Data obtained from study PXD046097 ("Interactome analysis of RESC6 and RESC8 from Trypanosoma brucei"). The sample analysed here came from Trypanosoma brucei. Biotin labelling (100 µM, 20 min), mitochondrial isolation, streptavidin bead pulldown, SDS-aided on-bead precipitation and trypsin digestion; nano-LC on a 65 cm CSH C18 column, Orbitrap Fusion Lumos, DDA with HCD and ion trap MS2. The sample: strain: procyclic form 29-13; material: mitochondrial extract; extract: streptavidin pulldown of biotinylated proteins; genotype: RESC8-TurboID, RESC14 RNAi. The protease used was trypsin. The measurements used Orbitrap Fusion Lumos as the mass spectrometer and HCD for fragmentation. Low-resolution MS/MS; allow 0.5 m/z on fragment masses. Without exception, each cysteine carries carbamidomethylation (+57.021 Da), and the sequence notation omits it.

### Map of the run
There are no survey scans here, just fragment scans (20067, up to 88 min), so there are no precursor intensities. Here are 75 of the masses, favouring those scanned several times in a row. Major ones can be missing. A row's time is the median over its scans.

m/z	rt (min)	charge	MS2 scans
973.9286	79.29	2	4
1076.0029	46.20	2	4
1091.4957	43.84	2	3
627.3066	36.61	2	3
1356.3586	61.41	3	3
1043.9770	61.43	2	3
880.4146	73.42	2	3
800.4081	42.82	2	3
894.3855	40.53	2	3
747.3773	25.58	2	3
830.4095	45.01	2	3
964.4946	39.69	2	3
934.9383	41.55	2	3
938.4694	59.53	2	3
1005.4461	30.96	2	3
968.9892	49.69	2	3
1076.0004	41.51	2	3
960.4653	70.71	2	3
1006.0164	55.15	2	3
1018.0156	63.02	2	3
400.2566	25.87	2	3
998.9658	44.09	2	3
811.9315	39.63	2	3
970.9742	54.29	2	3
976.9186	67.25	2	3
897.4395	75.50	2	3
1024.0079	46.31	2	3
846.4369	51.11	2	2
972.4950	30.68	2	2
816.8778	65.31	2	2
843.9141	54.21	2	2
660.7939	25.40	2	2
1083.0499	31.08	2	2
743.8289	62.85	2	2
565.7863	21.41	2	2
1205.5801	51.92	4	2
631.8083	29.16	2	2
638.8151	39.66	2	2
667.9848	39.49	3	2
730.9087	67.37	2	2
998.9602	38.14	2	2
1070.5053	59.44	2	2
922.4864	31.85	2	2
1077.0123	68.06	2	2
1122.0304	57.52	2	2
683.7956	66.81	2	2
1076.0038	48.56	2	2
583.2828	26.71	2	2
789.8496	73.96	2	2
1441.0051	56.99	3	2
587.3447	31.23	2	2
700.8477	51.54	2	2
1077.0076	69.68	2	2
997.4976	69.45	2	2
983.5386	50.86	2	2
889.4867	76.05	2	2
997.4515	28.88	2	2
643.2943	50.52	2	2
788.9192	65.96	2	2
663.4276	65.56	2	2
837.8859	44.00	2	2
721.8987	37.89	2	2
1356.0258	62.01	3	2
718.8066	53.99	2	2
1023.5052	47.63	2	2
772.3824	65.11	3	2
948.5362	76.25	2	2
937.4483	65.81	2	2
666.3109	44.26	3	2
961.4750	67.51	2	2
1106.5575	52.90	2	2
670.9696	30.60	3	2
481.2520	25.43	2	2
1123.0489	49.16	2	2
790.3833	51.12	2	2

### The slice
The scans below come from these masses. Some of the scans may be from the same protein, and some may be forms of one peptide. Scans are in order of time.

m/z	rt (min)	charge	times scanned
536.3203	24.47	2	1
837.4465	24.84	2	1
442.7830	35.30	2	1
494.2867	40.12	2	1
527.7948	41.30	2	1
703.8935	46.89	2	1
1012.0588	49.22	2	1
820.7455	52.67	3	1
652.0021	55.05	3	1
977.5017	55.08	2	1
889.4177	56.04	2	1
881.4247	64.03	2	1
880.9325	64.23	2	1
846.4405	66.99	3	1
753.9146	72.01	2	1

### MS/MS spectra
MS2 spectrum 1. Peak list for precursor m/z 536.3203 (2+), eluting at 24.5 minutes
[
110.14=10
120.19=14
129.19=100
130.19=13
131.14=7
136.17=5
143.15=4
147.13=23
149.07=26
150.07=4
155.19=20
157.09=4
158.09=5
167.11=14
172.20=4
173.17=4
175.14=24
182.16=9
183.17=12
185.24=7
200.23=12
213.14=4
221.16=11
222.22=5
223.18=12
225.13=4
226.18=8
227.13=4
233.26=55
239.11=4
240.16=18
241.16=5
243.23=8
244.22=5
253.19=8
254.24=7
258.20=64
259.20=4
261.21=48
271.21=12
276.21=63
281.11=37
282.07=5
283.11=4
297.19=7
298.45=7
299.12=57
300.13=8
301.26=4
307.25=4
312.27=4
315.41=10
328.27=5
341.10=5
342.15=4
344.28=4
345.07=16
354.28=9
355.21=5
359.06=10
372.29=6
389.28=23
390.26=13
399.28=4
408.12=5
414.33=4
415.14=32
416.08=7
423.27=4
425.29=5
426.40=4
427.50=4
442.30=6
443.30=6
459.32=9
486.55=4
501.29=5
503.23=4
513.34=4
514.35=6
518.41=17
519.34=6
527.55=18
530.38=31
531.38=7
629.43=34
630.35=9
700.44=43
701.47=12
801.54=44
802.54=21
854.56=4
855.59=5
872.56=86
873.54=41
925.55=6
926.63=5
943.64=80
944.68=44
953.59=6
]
Proposed peptides:
#1 KAATAVANGLR (99%)
Peaks accounted for: 175.14 [y1 +R], 459.32 [y4 +NGL], 530.38 [y5 +A], 629.43 [y6 +V], 315.41 [y6 2+], 700.44 [y7 +A], 801.54 [y8 +T], 872.56 [y9 +A], 943.64 [y10 +A], 200.23 [b2 +KA], 271.21 [b3 +A], 372.29 [b4 +T], 443.30 [b5 +A], 328.27 [y3-NH3], 442.30 [y4-NH3], 513.34 [y5-NH3], 854.56 [y9-H2O], 855.59 [y9-NH3], 925.55 [y10-H2O], 182.16 [b2-H2O], 183.17 [b2-NH3], 253.19 [b3-H2O], 354.28 [b4-H2O], 425.29 [b5-H2O], 172.20 [a2], 243.23 [a3], 344.28 [a4], 514.35 [a6], 527.55 [prec-H2O 2+], 531.38 [y5 iso1], 630.35 [y6 iso1], 701.47 [y7 iso1], 802.54 [y8 iso1], 873.54 [y9 iso1], 944.68 [y10 iso1]

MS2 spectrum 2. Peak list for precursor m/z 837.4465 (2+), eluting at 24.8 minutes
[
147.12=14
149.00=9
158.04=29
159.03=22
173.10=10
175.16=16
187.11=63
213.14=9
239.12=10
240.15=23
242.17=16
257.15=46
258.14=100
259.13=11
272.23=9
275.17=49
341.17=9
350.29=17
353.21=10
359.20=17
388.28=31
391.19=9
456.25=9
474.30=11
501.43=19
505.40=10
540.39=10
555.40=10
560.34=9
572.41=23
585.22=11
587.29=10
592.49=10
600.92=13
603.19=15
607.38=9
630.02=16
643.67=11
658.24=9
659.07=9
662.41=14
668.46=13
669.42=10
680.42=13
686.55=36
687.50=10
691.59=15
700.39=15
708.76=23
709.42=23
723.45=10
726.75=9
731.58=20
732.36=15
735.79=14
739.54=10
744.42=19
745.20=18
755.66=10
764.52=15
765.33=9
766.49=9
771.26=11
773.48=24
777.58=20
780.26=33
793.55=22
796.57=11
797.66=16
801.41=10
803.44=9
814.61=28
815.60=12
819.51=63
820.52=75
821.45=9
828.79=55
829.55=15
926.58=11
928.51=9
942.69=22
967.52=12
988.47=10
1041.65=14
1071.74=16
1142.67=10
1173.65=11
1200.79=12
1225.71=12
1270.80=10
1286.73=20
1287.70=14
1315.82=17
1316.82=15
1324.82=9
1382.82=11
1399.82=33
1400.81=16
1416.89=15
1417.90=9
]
Proposed peptides:
#1 DAATDEEKKNALIQK (99%)
Peaks accounted for: 147.12 [y1 +K], 275.17 [y2 +Q], 388.28 [y3 +I], 501.43 [y4 +L], 572.41 [y5 +A], 686.55 [y6 +N], 814.61 [y7 +K], 942.69 [y8 +K], 1071.74 [y9 +E], 1200.79 [y10 +E], 600.92 [y10 2+], 1315.82 [y11 +D], 1416.89 [y12 +T], 780.26 [y14 2+ +AA], 187.11 [b2 +DA], 258.14 [b3 +A], 359.20 [b4 +T], 474.30 [b5 +D], 603.19 [b6 +E], 988.47 [b9 +EKK], 1173.65 [b11 +NA], 1286.73 [b12 +L], 1399.82 [b13 +I], 257.15 [y2-H2O], 555.40 [y5-NH3], 668.46 [y6-H2O], 240.15 [b3-H2O], 341.17 [b4-H2O], 456.25 [b5-H2O], 585.22 [b6-H2O], 828.79 [prec-H2O 2+], 687.50 [y6 iso1], 815.60 [y7 iso1], 1287.70 [b12 iso1], 1316.82 [y11 iso1], 1400.81 [b13 iso1], 1417.90 [y12 iso1]

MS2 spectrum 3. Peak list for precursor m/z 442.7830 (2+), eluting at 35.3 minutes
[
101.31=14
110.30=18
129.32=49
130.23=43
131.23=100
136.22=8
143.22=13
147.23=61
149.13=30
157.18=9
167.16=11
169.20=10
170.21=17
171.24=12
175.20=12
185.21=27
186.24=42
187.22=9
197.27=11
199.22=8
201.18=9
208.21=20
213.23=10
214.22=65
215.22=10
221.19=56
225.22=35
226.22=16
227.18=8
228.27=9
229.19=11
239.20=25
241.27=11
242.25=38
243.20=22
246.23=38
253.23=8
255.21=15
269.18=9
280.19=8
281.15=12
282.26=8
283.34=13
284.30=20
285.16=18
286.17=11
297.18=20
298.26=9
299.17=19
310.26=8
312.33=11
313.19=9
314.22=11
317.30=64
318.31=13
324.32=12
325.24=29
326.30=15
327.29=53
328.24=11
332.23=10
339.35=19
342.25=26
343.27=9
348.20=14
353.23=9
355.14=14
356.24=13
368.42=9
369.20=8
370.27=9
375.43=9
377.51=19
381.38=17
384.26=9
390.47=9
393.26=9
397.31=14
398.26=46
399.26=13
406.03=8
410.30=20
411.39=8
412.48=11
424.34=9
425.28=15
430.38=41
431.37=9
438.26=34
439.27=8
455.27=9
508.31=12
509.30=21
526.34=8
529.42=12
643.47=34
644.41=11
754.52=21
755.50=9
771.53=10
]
Proposed peptides:
#1 LQNVIAVK (99%)
Peaks accounted for: 147.23 [y1 +K], 246.23 [y2 +V], 317.30 [y3 +A], 430.38 [y4 +I], 529.42 [y5 +V], 643.47 [y6 +N], 771.53 [y7 +Q], 242.25 [b2 +LQ], 356.24 [b3 +N], 455.27 [b4 +V], 228.27 [y2-H2O], 229.19 [y2-NH3], 754.52 [y7-NH3], 225.22 [b2-NH3], 438.26 [b4-NH3], 214.22 [a2], 431.37 [y4 iso1], 439.27 [b4-NH3 iso1], 644.41 [y6 iso1], 755.50 [y7-NH3 iso1]

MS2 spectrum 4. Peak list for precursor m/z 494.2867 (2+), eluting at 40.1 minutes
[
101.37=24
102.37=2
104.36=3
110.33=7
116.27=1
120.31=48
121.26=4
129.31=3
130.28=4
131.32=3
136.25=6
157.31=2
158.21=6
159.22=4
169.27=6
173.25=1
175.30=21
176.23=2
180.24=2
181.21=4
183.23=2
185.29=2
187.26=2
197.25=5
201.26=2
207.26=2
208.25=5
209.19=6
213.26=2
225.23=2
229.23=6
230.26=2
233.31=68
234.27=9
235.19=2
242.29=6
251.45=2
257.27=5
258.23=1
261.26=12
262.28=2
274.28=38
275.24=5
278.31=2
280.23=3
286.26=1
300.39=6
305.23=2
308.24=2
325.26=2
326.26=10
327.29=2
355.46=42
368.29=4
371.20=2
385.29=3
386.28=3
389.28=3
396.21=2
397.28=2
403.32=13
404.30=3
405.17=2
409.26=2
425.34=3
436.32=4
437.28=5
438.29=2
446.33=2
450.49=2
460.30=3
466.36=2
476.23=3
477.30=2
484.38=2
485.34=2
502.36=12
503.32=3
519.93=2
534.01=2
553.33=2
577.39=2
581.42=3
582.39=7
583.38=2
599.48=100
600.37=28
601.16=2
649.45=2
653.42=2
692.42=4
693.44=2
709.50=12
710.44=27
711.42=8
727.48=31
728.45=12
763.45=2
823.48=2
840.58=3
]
Proposed peptides:
#1 FIQPVEVR (99%)
Peaks accounted for: 175.30 [y1 +R], 274.28 [y2 +V], 403.32 [y3 +E], 502.36 [y4 +V], 599.48 [y5 +P], 727.48 [y6 +Q], 840.58 [y7 +I], 261.26 [b2 +FI], 389.28 [b3 +Q], 158.21 [y1-NH3], 257.27 [y2-NH3], 385.29 [y3-H2O], 386.28 [y3-NH3], 581.42 [y5-H2O], 582.39 [y5-NH3], 709.50 [y6-H2O], 710.44 [y6-NH3], 355.46 [y6-H2O 2+], 233.31 [a2], 404.30 [y3 iso1], 503.32 [y4 iso1], 583.38 [y5-NH3 iso1], 600.37 [y5 iso1], 711.42 [y6-NH3 iso1], 728.45 [y6 iso1]

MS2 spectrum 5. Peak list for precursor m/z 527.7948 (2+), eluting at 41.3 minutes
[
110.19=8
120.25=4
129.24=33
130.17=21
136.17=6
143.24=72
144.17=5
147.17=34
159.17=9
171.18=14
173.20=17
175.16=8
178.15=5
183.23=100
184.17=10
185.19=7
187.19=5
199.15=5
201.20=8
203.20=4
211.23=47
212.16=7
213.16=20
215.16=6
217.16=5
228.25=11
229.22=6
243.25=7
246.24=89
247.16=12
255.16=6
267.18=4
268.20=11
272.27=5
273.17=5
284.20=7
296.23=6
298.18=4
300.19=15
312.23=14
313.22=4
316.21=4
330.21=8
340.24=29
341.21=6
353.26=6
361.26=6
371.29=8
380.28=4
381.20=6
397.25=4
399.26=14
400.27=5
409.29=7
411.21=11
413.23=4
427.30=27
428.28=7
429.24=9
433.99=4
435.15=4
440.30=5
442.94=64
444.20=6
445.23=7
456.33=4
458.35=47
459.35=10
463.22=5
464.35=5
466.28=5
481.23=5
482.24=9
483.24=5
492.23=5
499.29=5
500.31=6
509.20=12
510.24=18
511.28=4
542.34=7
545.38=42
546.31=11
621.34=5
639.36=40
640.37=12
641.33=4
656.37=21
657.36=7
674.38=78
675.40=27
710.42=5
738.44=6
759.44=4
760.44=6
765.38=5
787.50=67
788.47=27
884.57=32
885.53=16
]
Proposed peptides:
#1 GLPLESPDVK (99%)
Peaks accounted for: 147.17 [y1 +K], 246.24 [y2 +V], 361.26 [y3 +D], 458.35 [y4 +P], 545.38 [y5 +S], 674.38 [y6 +E], 787.50 [y7 +L], 884.57 [y8 +P], 442.94 [y8 2+], 171.18 [b2 +GL], 268.20 [b3 +P], 510.24 [b5 +LE], 129.24 [y1-H2O], 228.25 [y2-H2O], 440.30 [y4-H2O], 656.37 [y6-H2O], 143.24 [a2], 353.26 [a4], 459.35 [y4 iso1], 511.28 [b5 iso1], 546.31 [y5 iso1], 675.40 [y6 iso1], 788.47 [y7 iso1], 885.53 [y8 iso1]

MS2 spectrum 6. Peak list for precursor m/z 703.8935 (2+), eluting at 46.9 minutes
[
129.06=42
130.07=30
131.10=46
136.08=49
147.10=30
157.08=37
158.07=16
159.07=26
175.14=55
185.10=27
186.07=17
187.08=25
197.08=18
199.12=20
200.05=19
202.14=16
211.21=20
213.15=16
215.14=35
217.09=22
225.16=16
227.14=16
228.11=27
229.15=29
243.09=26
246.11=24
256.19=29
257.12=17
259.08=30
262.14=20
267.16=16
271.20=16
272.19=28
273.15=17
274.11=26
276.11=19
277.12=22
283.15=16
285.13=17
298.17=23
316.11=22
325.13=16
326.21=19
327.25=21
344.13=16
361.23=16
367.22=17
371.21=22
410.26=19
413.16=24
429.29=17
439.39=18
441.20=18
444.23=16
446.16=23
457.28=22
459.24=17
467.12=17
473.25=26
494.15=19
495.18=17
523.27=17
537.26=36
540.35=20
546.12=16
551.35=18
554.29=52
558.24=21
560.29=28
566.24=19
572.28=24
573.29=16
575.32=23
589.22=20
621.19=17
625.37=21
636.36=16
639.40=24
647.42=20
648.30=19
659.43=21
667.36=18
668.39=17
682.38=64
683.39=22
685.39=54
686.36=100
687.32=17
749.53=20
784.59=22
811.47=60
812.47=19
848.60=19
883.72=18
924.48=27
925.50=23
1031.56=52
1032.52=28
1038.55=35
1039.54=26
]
Proposed peptides:
#1 GVVLNLEGAPANPR (99%)
Peaks accounted for: 175.14 [y1 +R], 272.19 [y2 +P], 457.28 [y4 +AN], 554.29 [y5 +P], 625.37 [y6 +A], 682.38 [y7 +G], 811.47 [y8 +E], 924.48 [y9 +L], 1038.55 [y10 +N], 157.08 [b2 +GV], 256.19 [b3 +V], 537.26 [y5-NH3], 129.06 [a2], 228.11 [a3], 683.39 [y7 iso1], 812.47 [y8 iso1], 1039.54 [y10 iso1]

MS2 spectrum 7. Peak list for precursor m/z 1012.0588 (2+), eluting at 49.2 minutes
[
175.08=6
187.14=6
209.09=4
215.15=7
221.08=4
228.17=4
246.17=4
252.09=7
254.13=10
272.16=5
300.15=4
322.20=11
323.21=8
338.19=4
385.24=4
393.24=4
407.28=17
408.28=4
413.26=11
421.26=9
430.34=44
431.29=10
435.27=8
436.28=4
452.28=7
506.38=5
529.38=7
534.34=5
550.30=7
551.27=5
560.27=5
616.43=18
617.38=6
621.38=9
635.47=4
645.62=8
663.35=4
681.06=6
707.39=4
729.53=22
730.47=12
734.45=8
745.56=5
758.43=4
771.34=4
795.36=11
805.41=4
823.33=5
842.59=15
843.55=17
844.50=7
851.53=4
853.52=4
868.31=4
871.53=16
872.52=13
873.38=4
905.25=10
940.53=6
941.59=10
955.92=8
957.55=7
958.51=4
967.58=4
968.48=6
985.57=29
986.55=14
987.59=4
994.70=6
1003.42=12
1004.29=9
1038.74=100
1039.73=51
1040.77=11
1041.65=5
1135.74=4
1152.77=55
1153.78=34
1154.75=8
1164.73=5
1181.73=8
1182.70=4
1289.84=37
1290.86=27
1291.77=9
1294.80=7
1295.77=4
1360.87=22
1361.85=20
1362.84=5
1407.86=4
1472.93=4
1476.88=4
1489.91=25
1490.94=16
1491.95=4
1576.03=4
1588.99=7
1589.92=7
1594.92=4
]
Proposed peptides:
#1 ITGYVEAHNPVILSVPTGR (99%)
Peaks accounted for: 175.08 [y1 +R], 430.34 [y4 +PTG], 529.38 [y5 +V], 616.43 [y6 +S], 729.53 [y7 +L], 842.59 [y8 +I], 941.59 [y9 +V], 1038.74 [y10 +P], 1152.77 [y11 +N], 1289.84 [y12 +H], 645.62 [y12 2+], 1360.87 [y13 +A], 681.06 [y13 2+], 1489.91 [y14 +E], 745.56 [y14 2+], 1588.99 [y15 +V], 795.36 [y15 2+], 905.25 [y17 2+ +GY], 272.16 [b3 +ITG], 435.27 [b4 +Y], 534.34 [b5 +V], 663.35 [b6 +E], 734.45 [b7 +A], 871.53 [b8 +H], 985.57 [b9 +N], 1181.73 [b11 +PV], 1294.80 [b12 +I], 1407.86 [b13 +L], 413.26 [y4-NH3], 1135.74 [y11-NH3], 1472.93 [y14-NH3], 254.13 [b3-H2O], 853.52 [b8-H2O], 967.58 [b9-H2O], 968.48 [b9-NH3], 1164.73 [b11-NH3], 1476.88 [b14-H2O], 1576.03 [b15-H2O], 187.14 [a2], 407.28 [a4], 506.38 [a5], 635.47 [a6], 843.55 [a8], 957.55 [a9], 1003.42 [prec-H2O 2+], 431.29 [y4 iso1], 617.38 [y6 iso1], 730.47 [y7 iso1], 986.55 [b9 iso1], 1039.73 [y10 iso1], 1153.78 [y11 iso1], 1182.70 [b11 iso1], 1290.86 [y12 iso1], 1295.77 [b12 iso1], 1361.85 [y13 iso1], 1490.94 [y14 iso1], 1589.92 [y15 iso1]

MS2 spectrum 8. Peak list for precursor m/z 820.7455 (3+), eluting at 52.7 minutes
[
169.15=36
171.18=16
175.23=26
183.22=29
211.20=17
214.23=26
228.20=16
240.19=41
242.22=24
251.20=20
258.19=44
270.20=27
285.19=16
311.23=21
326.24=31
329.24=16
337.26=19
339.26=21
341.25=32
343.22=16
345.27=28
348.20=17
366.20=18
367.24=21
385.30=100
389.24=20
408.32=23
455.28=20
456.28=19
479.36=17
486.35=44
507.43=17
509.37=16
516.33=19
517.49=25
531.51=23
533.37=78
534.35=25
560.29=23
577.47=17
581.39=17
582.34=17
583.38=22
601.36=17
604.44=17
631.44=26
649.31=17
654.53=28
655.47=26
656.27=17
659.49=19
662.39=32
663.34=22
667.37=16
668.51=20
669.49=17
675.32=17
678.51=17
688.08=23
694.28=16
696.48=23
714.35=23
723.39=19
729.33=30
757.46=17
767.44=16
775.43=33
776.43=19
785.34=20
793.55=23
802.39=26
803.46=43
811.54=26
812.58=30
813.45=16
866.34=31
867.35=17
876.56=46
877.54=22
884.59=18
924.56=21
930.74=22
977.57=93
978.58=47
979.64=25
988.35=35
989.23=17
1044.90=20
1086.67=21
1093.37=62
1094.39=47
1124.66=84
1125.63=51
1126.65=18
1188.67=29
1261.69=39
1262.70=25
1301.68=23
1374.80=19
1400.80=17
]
Proposed peptides:
#1 SSTPLDEKLDIHFTTLEPTCR (99%)
Peaks accounted for: 175.23 [y1 +R], 533.37 [y4 +PTC], 662.39 [y5 +E], 775.43 [y6 +L], 876.56 [y7 +T], 977.57 [y8 +T], 1124.66 [y9 +F], 1261.69 [y10 +H], 631.44 [y10 2+], 1374.80 [y11 +I], 688.08 [y11 2+], 866.34 [y14 2+ +KLD], 930.74 [y15 2+ +E], 988.35 [y16 2+ +D], 1044.90 [y17 2+ +L], 1093.37 [y18 2+ +P], 729.33 [y18 3+], 486.35 [b5], 601.36 [b6 +D], 1086.67 [b10], 516.33 [y4-NH3], 258.19 [b3-H2O], 583.38 [b6-H2O], 345.27 [a4], 534.35 [y4 iso1], 776.43 [y6 iso1], 877.54 [y7 iso1], 978.58 [y8 iso1], 1125.63 [y9 iso1], 1262.70 [y10 iso1]

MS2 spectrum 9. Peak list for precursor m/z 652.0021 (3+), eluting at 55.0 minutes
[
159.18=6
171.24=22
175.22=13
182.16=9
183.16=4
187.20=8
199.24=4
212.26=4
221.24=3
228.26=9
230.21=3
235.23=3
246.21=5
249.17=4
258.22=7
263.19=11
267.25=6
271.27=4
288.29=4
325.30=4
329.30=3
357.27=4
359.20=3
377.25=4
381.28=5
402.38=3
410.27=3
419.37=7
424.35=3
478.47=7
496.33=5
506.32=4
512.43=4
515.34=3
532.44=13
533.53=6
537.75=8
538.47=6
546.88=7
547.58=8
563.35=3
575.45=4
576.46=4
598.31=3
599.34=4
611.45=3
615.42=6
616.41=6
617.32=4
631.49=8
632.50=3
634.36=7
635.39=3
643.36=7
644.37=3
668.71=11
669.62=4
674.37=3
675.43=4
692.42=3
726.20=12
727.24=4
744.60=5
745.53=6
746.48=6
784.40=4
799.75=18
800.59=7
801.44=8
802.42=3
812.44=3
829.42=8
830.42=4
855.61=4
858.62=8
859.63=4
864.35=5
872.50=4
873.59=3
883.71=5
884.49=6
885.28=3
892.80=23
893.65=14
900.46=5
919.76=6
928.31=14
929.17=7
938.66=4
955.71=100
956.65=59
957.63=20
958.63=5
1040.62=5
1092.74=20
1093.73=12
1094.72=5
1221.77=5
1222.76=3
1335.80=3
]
Proposed peptides:
#1 VAGEFDNEHPNLVLMIR (99%)
Peaks accounted for: 175.22 [y1 +R], 288.29 [y2 +I], 419.37 [y3 +M], 532.44 [y4 +L], 631.49 [y5 +V], 744.60 [y6 +L], 858.62 [y7 +N], 955.71 [y8 +P], 1092.74 [y9 +H], 546.88 [y9 2+], 1221.77 [y10 +E], 611.45 [y10 2+], 1335.80 [y11 +N], 668.71 [y11 2+], 726.20 [y12 2+ +D], 799.75 [y13 2+ +F], 892.80 [y15 2+ +GE], 928.31 [y16 2+ +A], 171.24 [b2 +VA], 228.26 [b3 +G], 357.27 [b4 +E], 271.27 [y2-NH3], 533.53 [y4 iso1], 632.50 [y5 iso1], 859.63 [y7 iso1], 956.65 [y8 iso1], 1093.73 [y9 iso1], 1222.76 [y10 iso1]

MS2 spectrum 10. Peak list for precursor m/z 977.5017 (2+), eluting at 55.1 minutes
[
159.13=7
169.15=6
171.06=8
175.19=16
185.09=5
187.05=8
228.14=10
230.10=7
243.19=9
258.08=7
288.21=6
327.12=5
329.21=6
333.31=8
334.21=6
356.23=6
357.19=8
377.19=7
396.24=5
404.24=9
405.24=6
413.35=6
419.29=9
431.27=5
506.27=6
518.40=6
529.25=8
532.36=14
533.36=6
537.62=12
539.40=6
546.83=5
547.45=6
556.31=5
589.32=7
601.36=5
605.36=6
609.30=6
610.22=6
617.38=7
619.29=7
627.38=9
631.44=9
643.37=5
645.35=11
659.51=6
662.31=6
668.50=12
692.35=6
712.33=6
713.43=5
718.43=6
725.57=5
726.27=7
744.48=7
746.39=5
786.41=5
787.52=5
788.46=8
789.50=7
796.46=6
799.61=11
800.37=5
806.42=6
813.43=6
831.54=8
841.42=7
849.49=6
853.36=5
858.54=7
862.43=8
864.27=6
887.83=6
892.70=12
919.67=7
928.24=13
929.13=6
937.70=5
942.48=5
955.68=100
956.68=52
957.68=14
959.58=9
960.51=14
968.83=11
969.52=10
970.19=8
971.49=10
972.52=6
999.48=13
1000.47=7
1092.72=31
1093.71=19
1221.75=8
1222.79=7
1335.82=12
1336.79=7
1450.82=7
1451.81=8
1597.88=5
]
The same neutral mass as scan 9, at another charge and at about the same time. The peaks in common include that scan's y9, y9 2+, y10, y11, y11 2+, y13 2+, y15 2+ and y16 2+.
Proposed peptides:
#1 VAGEFDNEHPNLVLMIR (99%)
Peaks accounted for: 175.19 [y1 +R], 288.21 [y2 +I], 419.29 [y3 +M], 532.36 [y4 +L], 631.44 [y5 +V], 744.48 [y6 +L], 858.54 [y7 +N], 955.68 [y8 +P], 1092.72 [y9 +H], 546.83 [y9 2+], 1221.75 [y10 +E], 1335.82 [y11 +N], 668.50 [y11 2+], 1450.82 [y12 +D], 1597.88 [y13 +F], 799.61 [y13 2+], 892.70 [y15 2+ +GE], 928.24 [y16 2+ +A], 171.06 [b2 +VA], 228.14 [b3 +G], 357.19 [b4 +E], 619.29 [b6 +FD], 862.43 [b8 +NE], 999.48 [b9 +H], 601.36 [b6-H2O], 329.21 [a4], 971.49 [a9], 968.83 [prec-H2O 2+], 533.36 [y4 iso1], 956.68 [y8 iso1], 1000.47 [b9 iso1], 1093.71 [y9 iso1], 1222.79 [y10 iso1], 1336.79 [y11 iso1], 1451.81 [y12 iso1]

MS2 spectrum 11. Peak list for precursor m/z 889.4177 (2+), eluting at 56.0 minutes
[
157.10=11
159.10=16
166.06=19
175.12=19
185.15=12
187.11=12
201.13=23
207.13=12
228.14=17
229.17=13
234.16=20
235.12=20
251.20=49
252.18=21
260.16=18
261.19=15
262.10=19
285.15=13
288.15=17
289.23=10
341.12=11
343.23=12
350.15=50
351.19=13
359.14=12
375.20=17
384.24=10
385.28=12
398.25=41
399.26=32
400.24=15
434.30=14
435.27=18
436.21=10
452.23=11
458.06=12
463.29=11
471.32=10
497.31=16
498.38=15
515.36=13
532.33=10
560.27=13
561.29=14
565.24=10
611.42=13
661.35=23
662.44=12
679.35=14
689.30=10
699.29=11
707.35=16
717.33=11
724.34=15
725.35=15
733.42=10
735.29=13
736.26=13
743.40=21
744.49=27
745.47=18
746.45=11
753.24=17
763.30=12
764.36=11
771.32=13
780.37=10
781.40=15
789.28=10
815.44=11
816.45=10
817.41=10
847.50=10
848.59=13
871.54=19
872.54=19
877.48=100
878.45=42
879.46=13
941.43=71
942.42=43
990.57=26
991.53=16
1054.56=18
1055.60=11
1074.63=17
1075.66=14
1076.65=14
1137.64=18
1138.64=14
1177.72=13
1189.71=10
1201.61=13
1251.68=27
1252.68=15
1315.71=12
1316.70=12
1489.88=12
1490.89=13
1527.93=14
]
Proposed peptides:
#1 YADINFLPSNSM(ox)FSR (90%)
Peaks accounted for: 175.12 [y1 +R], 262.10 [y2 +S], 941.43 [y8], 471.32 [y8 2+], 1054.56 [y9 +L], 1201.61 [y10 +F], 1315.71 [y11 +N], 235.12 [b2 +YA], 350.15 [b3 +D], 463.29 [b4 +I], 724.34 [b6 +NF], 157.10 [y1-H2O], 560.27 [b5-NH3], 707.35 [b6-NH3], 207.13 [a2], 435.27 [a4], 351.19 [b3 iso1], 942.42 [y8 iso1], 1055.60 [y9 iso1], 1316.70 [y11 iso1]

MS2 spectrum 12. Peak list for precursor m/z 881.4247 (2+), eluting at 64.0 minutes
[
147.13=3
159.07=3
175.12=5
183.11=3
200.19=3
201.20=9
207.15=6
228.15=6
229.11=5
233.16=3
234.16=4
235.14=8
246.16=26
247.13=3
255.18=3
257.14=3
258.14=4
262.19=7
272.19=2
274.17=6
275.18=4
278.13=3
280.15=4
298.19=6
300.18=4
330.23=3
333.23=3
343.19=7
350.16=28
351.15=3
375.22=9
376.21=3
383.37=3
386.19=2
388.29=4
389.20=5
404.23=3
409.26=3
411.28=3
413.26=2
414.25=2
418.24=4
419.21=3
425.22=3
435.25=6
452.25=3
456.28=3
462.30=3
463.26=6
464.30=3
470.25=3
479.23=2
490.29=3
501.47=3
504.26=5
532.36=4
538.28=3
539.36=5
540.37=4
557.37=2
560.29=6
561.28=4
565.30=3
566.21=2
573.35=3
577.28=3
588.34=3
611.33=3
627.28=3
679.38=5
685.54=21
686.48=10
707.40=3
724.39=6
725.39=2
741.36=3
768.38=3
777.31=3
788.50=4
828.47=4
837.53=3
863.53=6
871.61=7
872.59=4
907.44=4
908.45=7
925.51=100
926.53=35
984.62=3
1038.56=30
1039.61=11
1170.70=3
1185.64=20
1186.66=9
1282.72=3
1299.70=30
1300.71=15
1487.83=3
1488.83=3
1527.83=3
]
Relative to scan 11, the neutral mass is about 15.99 Da lighter. Recurring here: scan 11's b2, b3, b4, y1 and y2. Moved by the same mass: that scan's y8 to 925.51, y9 to 1038.56, y10 to 1185.64, y11 to 1299.70.
Proposed peptides:
#1 YADINFLPSNSMFSR (99%)
Peaks accounted for: 175.12 [y1 +R], 262.19 [y2 +S], 409.26 [y3 +F], 627.28 [y5 +SM], 741.36 [y6 +N], 828.47 [y7 +S], 925.51 [y8 +P], 1038.56 [y9 +L], 1185.64 [y10 +F], 1299.70 [y11 +N], 1527.83 [y13 +DI], 235.14 [b2 +YA], 350.16 [b3 +D], 463.26 [b4 +I], 577.28 [b5 +N], 837.53 [b7 +FL], 907.44 [y8-H2O], 908.45 [y8-NH3], 1282.72 [y11-NH3], 560.29 [b5-NH3], 707.40 [b6-NH3], 207.15 [a2], 435.25 [a4], 351.15 [b3 iso1], 926.53 [y8 iso1], 1039.61 [y9 iso1], 1186.66 [y10 iso1], 1300.71 [y11 iso1]

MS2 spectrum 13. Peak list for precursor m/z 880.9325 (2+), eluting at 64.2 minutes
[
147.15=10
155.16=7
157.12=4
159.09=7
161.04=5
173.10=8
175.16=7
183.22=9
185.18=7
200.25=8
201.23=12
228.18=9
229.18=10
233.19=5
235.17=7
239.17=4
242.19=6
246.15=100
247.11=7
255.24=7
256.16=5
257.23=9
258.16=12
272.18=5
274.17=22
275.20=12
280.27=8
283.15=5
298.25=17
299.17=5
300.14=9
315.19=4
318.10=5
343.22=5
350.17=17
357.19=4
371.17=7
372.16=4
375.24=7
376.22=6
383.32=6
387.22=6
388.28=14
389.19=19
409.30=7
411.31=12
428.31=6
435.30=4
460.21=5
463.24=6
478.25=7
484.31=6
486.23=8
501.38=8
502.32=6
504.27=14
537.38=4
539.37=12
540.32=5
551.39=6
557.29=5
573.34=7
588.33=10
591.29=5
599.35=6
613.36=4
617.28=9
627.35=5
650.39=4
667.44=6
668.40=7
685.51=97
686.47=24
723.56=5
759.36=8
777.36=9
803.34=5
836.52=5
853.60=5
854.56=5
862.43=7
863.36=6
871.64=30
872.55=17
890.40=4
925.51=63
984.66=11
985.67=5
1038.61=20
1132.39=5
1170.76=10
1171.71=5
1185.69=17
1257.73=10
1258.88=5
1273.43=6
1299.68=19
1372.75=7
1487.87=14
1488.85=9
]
Proposed peptides:
#1 CIDDSGELWPSLLQK (99%)
Peaks accounted for: 147.15 [y1 +K], 275.20 [y2 +Q], 388.28 [y3 +L], 501.38 [y4 +L], 588.33 [y5 +S], 685.51 [y6 +P], 871.64 [y7 +W], 984.66 [y8 +L], 1170.76 [y10 +GE], 1257.73 [y11 +S], 1372.75 [y12 +D], 1487.87 [y13 +D], 274.17 [b2 +CI], 389.19 [b3 +D], 504.27 [b4 +D], 591.29 [b5 +S], 777.36 [b7 +GE], 890.40 [b8 +L], 257.23 [y2-H2O], 258.16 [y2-NH3], 667.44 [y6-H2O], 668.40 [y6-NH3], 853.60 [y7-H2O], 854.56 [y7-NH3], 371.17 [b3-H2O], 486.23 [b4-H2O], 573.34 [b5-H2O], 759.36 [b7-H2O], 246.15 [a2], 862.43 [a8], 159.09 [imm W], 686.47 [y6 iso1], 872.55 [y7 iso1], 985.67 [y8 iso1], 1171.71 [y10 iso1], 1258.88 [y11 iso1], 1488.85 [y13 iso1]

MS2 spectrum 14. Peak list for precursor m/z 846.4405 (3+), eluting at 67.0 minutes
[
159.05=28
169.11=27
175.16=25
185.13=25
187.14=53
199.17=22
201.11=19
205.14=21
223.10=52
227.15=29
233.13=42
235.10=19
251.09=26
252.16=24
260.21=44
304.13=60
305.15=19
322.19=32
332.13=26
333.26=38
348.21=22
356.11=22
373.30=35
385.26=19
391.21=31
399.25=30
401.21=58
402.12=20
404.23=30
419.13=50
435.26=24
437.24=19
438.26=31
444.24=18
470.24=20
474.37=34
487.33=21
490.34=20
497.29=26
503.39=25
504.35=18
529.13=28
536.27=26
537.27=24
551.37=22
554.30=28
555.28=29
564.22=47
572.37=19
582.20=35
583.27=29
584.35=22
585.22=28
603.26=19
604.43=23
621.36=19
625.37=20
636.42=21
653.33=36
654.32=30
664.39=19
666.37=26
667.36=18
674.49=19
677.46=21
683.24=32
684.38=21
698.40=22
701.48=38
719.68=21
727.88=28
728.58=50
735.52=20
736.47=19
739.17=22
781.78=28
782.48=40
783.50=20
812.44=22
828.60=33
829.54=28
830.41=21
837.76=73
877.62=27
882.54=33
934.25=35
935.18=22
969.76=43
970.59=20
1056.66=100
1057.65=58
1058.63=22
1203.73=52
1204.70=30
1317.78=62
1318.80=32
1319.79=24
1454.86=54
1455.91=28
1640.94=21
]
Proposed peptides:
#1 EGYSYALLSVHNFPEENITLLK (99%)
Peaks accounted for: 260.21 [y2 +LK], 373.30 [y3 +L], 474.37 [y4 +T], 701.48 [y6 +NI], 1056.66 [y9 +PEE], 1203.73 [y10 +F], 1317.78 [y11 +N], 1454.86 [y12 +H], 727.88 [y12 2+], 1640.94 [y14 +SV], 877.62 [y15 2+ +L], 934.25 [y16 2+ +L], 969.76 [y17 2+ +A], 187.14 [b2 +EG], 437.24 [b4 +YS], 169.11 [b2-H2O], 332.13 [b3-H2O], 653.33 [b6-H2O], 159.05 [a2], 322.19 [a3], 1057.65 [y9 iso1], 1318.80 [y11 iso1], 1455.91 [y12 iso1]

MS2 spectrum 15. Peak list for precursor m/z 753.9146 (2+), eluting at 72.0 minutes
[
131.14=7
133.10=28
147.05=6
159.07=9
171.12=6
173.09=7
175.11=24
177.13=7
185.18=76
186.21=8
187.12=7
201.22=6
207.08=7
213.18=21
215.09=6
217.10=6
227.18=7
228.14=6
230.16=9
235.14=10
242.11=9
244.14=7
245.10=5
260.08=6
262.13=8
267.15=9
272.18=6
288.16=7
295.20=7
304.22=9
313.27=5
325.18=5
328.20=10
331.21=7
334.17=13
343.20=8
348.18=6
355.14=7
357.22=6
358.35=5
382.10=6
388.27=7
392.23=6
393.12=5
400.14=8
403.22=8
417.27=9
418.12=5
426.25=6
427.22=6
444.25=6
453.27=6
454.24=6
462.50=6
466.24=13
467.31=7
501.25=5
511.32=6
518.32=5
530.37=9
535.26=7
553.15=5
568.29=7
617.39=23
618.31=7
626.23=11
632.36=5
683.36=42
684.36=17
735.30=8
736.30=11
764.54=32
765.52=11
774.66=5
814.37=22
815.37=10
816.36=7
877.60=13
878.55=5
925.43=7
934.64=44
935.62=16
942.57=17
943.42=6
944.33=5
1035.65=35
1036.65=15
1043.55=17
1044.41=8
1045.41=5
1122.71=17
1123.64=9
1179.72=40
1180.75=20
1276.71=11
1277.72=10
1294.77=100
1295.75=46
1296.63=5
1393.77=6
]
Proposed peptides:
#1 LVDGSTGLFSLLER (99%)
Peaks accounted for: 175.11 [y1 +R], 304.22 [y2 +E], 417.27 [y3 +L], 530.37 [y4 +L], 617.39 [y5 +S], 764.54 [y6 +F], 877.60 [y7 +L], 934.64 [y8 +G], 1035.65 [y9 +T], 1122.71 [y10 +S], 1179.72 [y11 +G], 1294.77 [y12 +D], 1393.77 [y13 +V], 213.18 [b2 +LV], 328.20 [b3 +D], 1276.71 [y12-H2O], 454.24 [b5-H2O], 185.18 [a2], 357.22 [a4], 444.25 [a5], 618.31 [y5 iso1], 765.52 [y6 iso1], 878.55 [y7 iso1], 935.62 [y8 iso1], 1036.65 [y9 iso1], 1123.64 [y10 iso1], 1180.75 [y11 iso1], 1295.75 [y12 iso1]

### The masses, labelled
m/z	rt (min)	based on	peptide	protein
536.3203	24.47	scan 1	KAATAVANGLR	Tb04.1D20.740
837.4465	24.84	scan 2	DAATDEEKKNALIQK	Tb04.1D20.740
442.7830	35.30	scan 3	LQNVIAVK	Tb04.1D20.740
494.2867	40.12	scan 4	FIQPVEVR	Tb04.1D20.740
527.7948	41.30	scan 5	GLPLESPDVK	Tb04.1D20.740
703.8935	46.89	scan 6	GVVLNLEGAPANPR	Uncharacterized protein (Q584C7)
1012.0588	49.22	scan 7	ITGYVEAHNPVILSVPTGR	Tb04.1D20.740
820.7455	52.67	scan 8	SSTPLDEKLDIHFTTLEPTCR	Tb04.1D20.740
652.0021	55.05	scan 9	VAGEFDNEHPNLVLMIR	Tb04.1D20.740
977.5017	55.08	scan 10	VAGEFDNEHPNLVLMIR	Tb04.1D20.740
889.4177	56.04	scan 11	YADINFLPSNSM(ox)FSR	Tb04.1D20.740
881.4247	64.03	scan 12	YADINFLPSNSMFSR	Tb04.1D20.740
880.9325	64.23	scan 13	CIDDSGELWPSLLQK	Tb04.1D20.740
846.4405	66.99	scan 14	EGYSYALLSVHNFPEENITLLK	Tb04.1D20.740
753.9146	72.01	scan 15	LVDGSTGLFSLLER	Uncharacterized protein (Q584C7)

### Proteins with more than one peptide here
- Scans 1, 2, 3, 4, 5, 7, 8, 9, 10, 11, 12, 13 and 14: 11 peptides of Cytoskeleton-associated protein CAP5.5, putative (Tb04.1D20.740, Q57XZ9). These scans cover residues 55-62, 213-227, 234-241, 338-352, 390-456, 528-544, 562-571 and 650-670 of its 853 residues.
- Scans 6 and 15: 2 peptides of Uncharacterized protein (Tb04.1H19.1210, Q584C7). These scans cover residues 199-212 and 743-756 of its 1628 residues.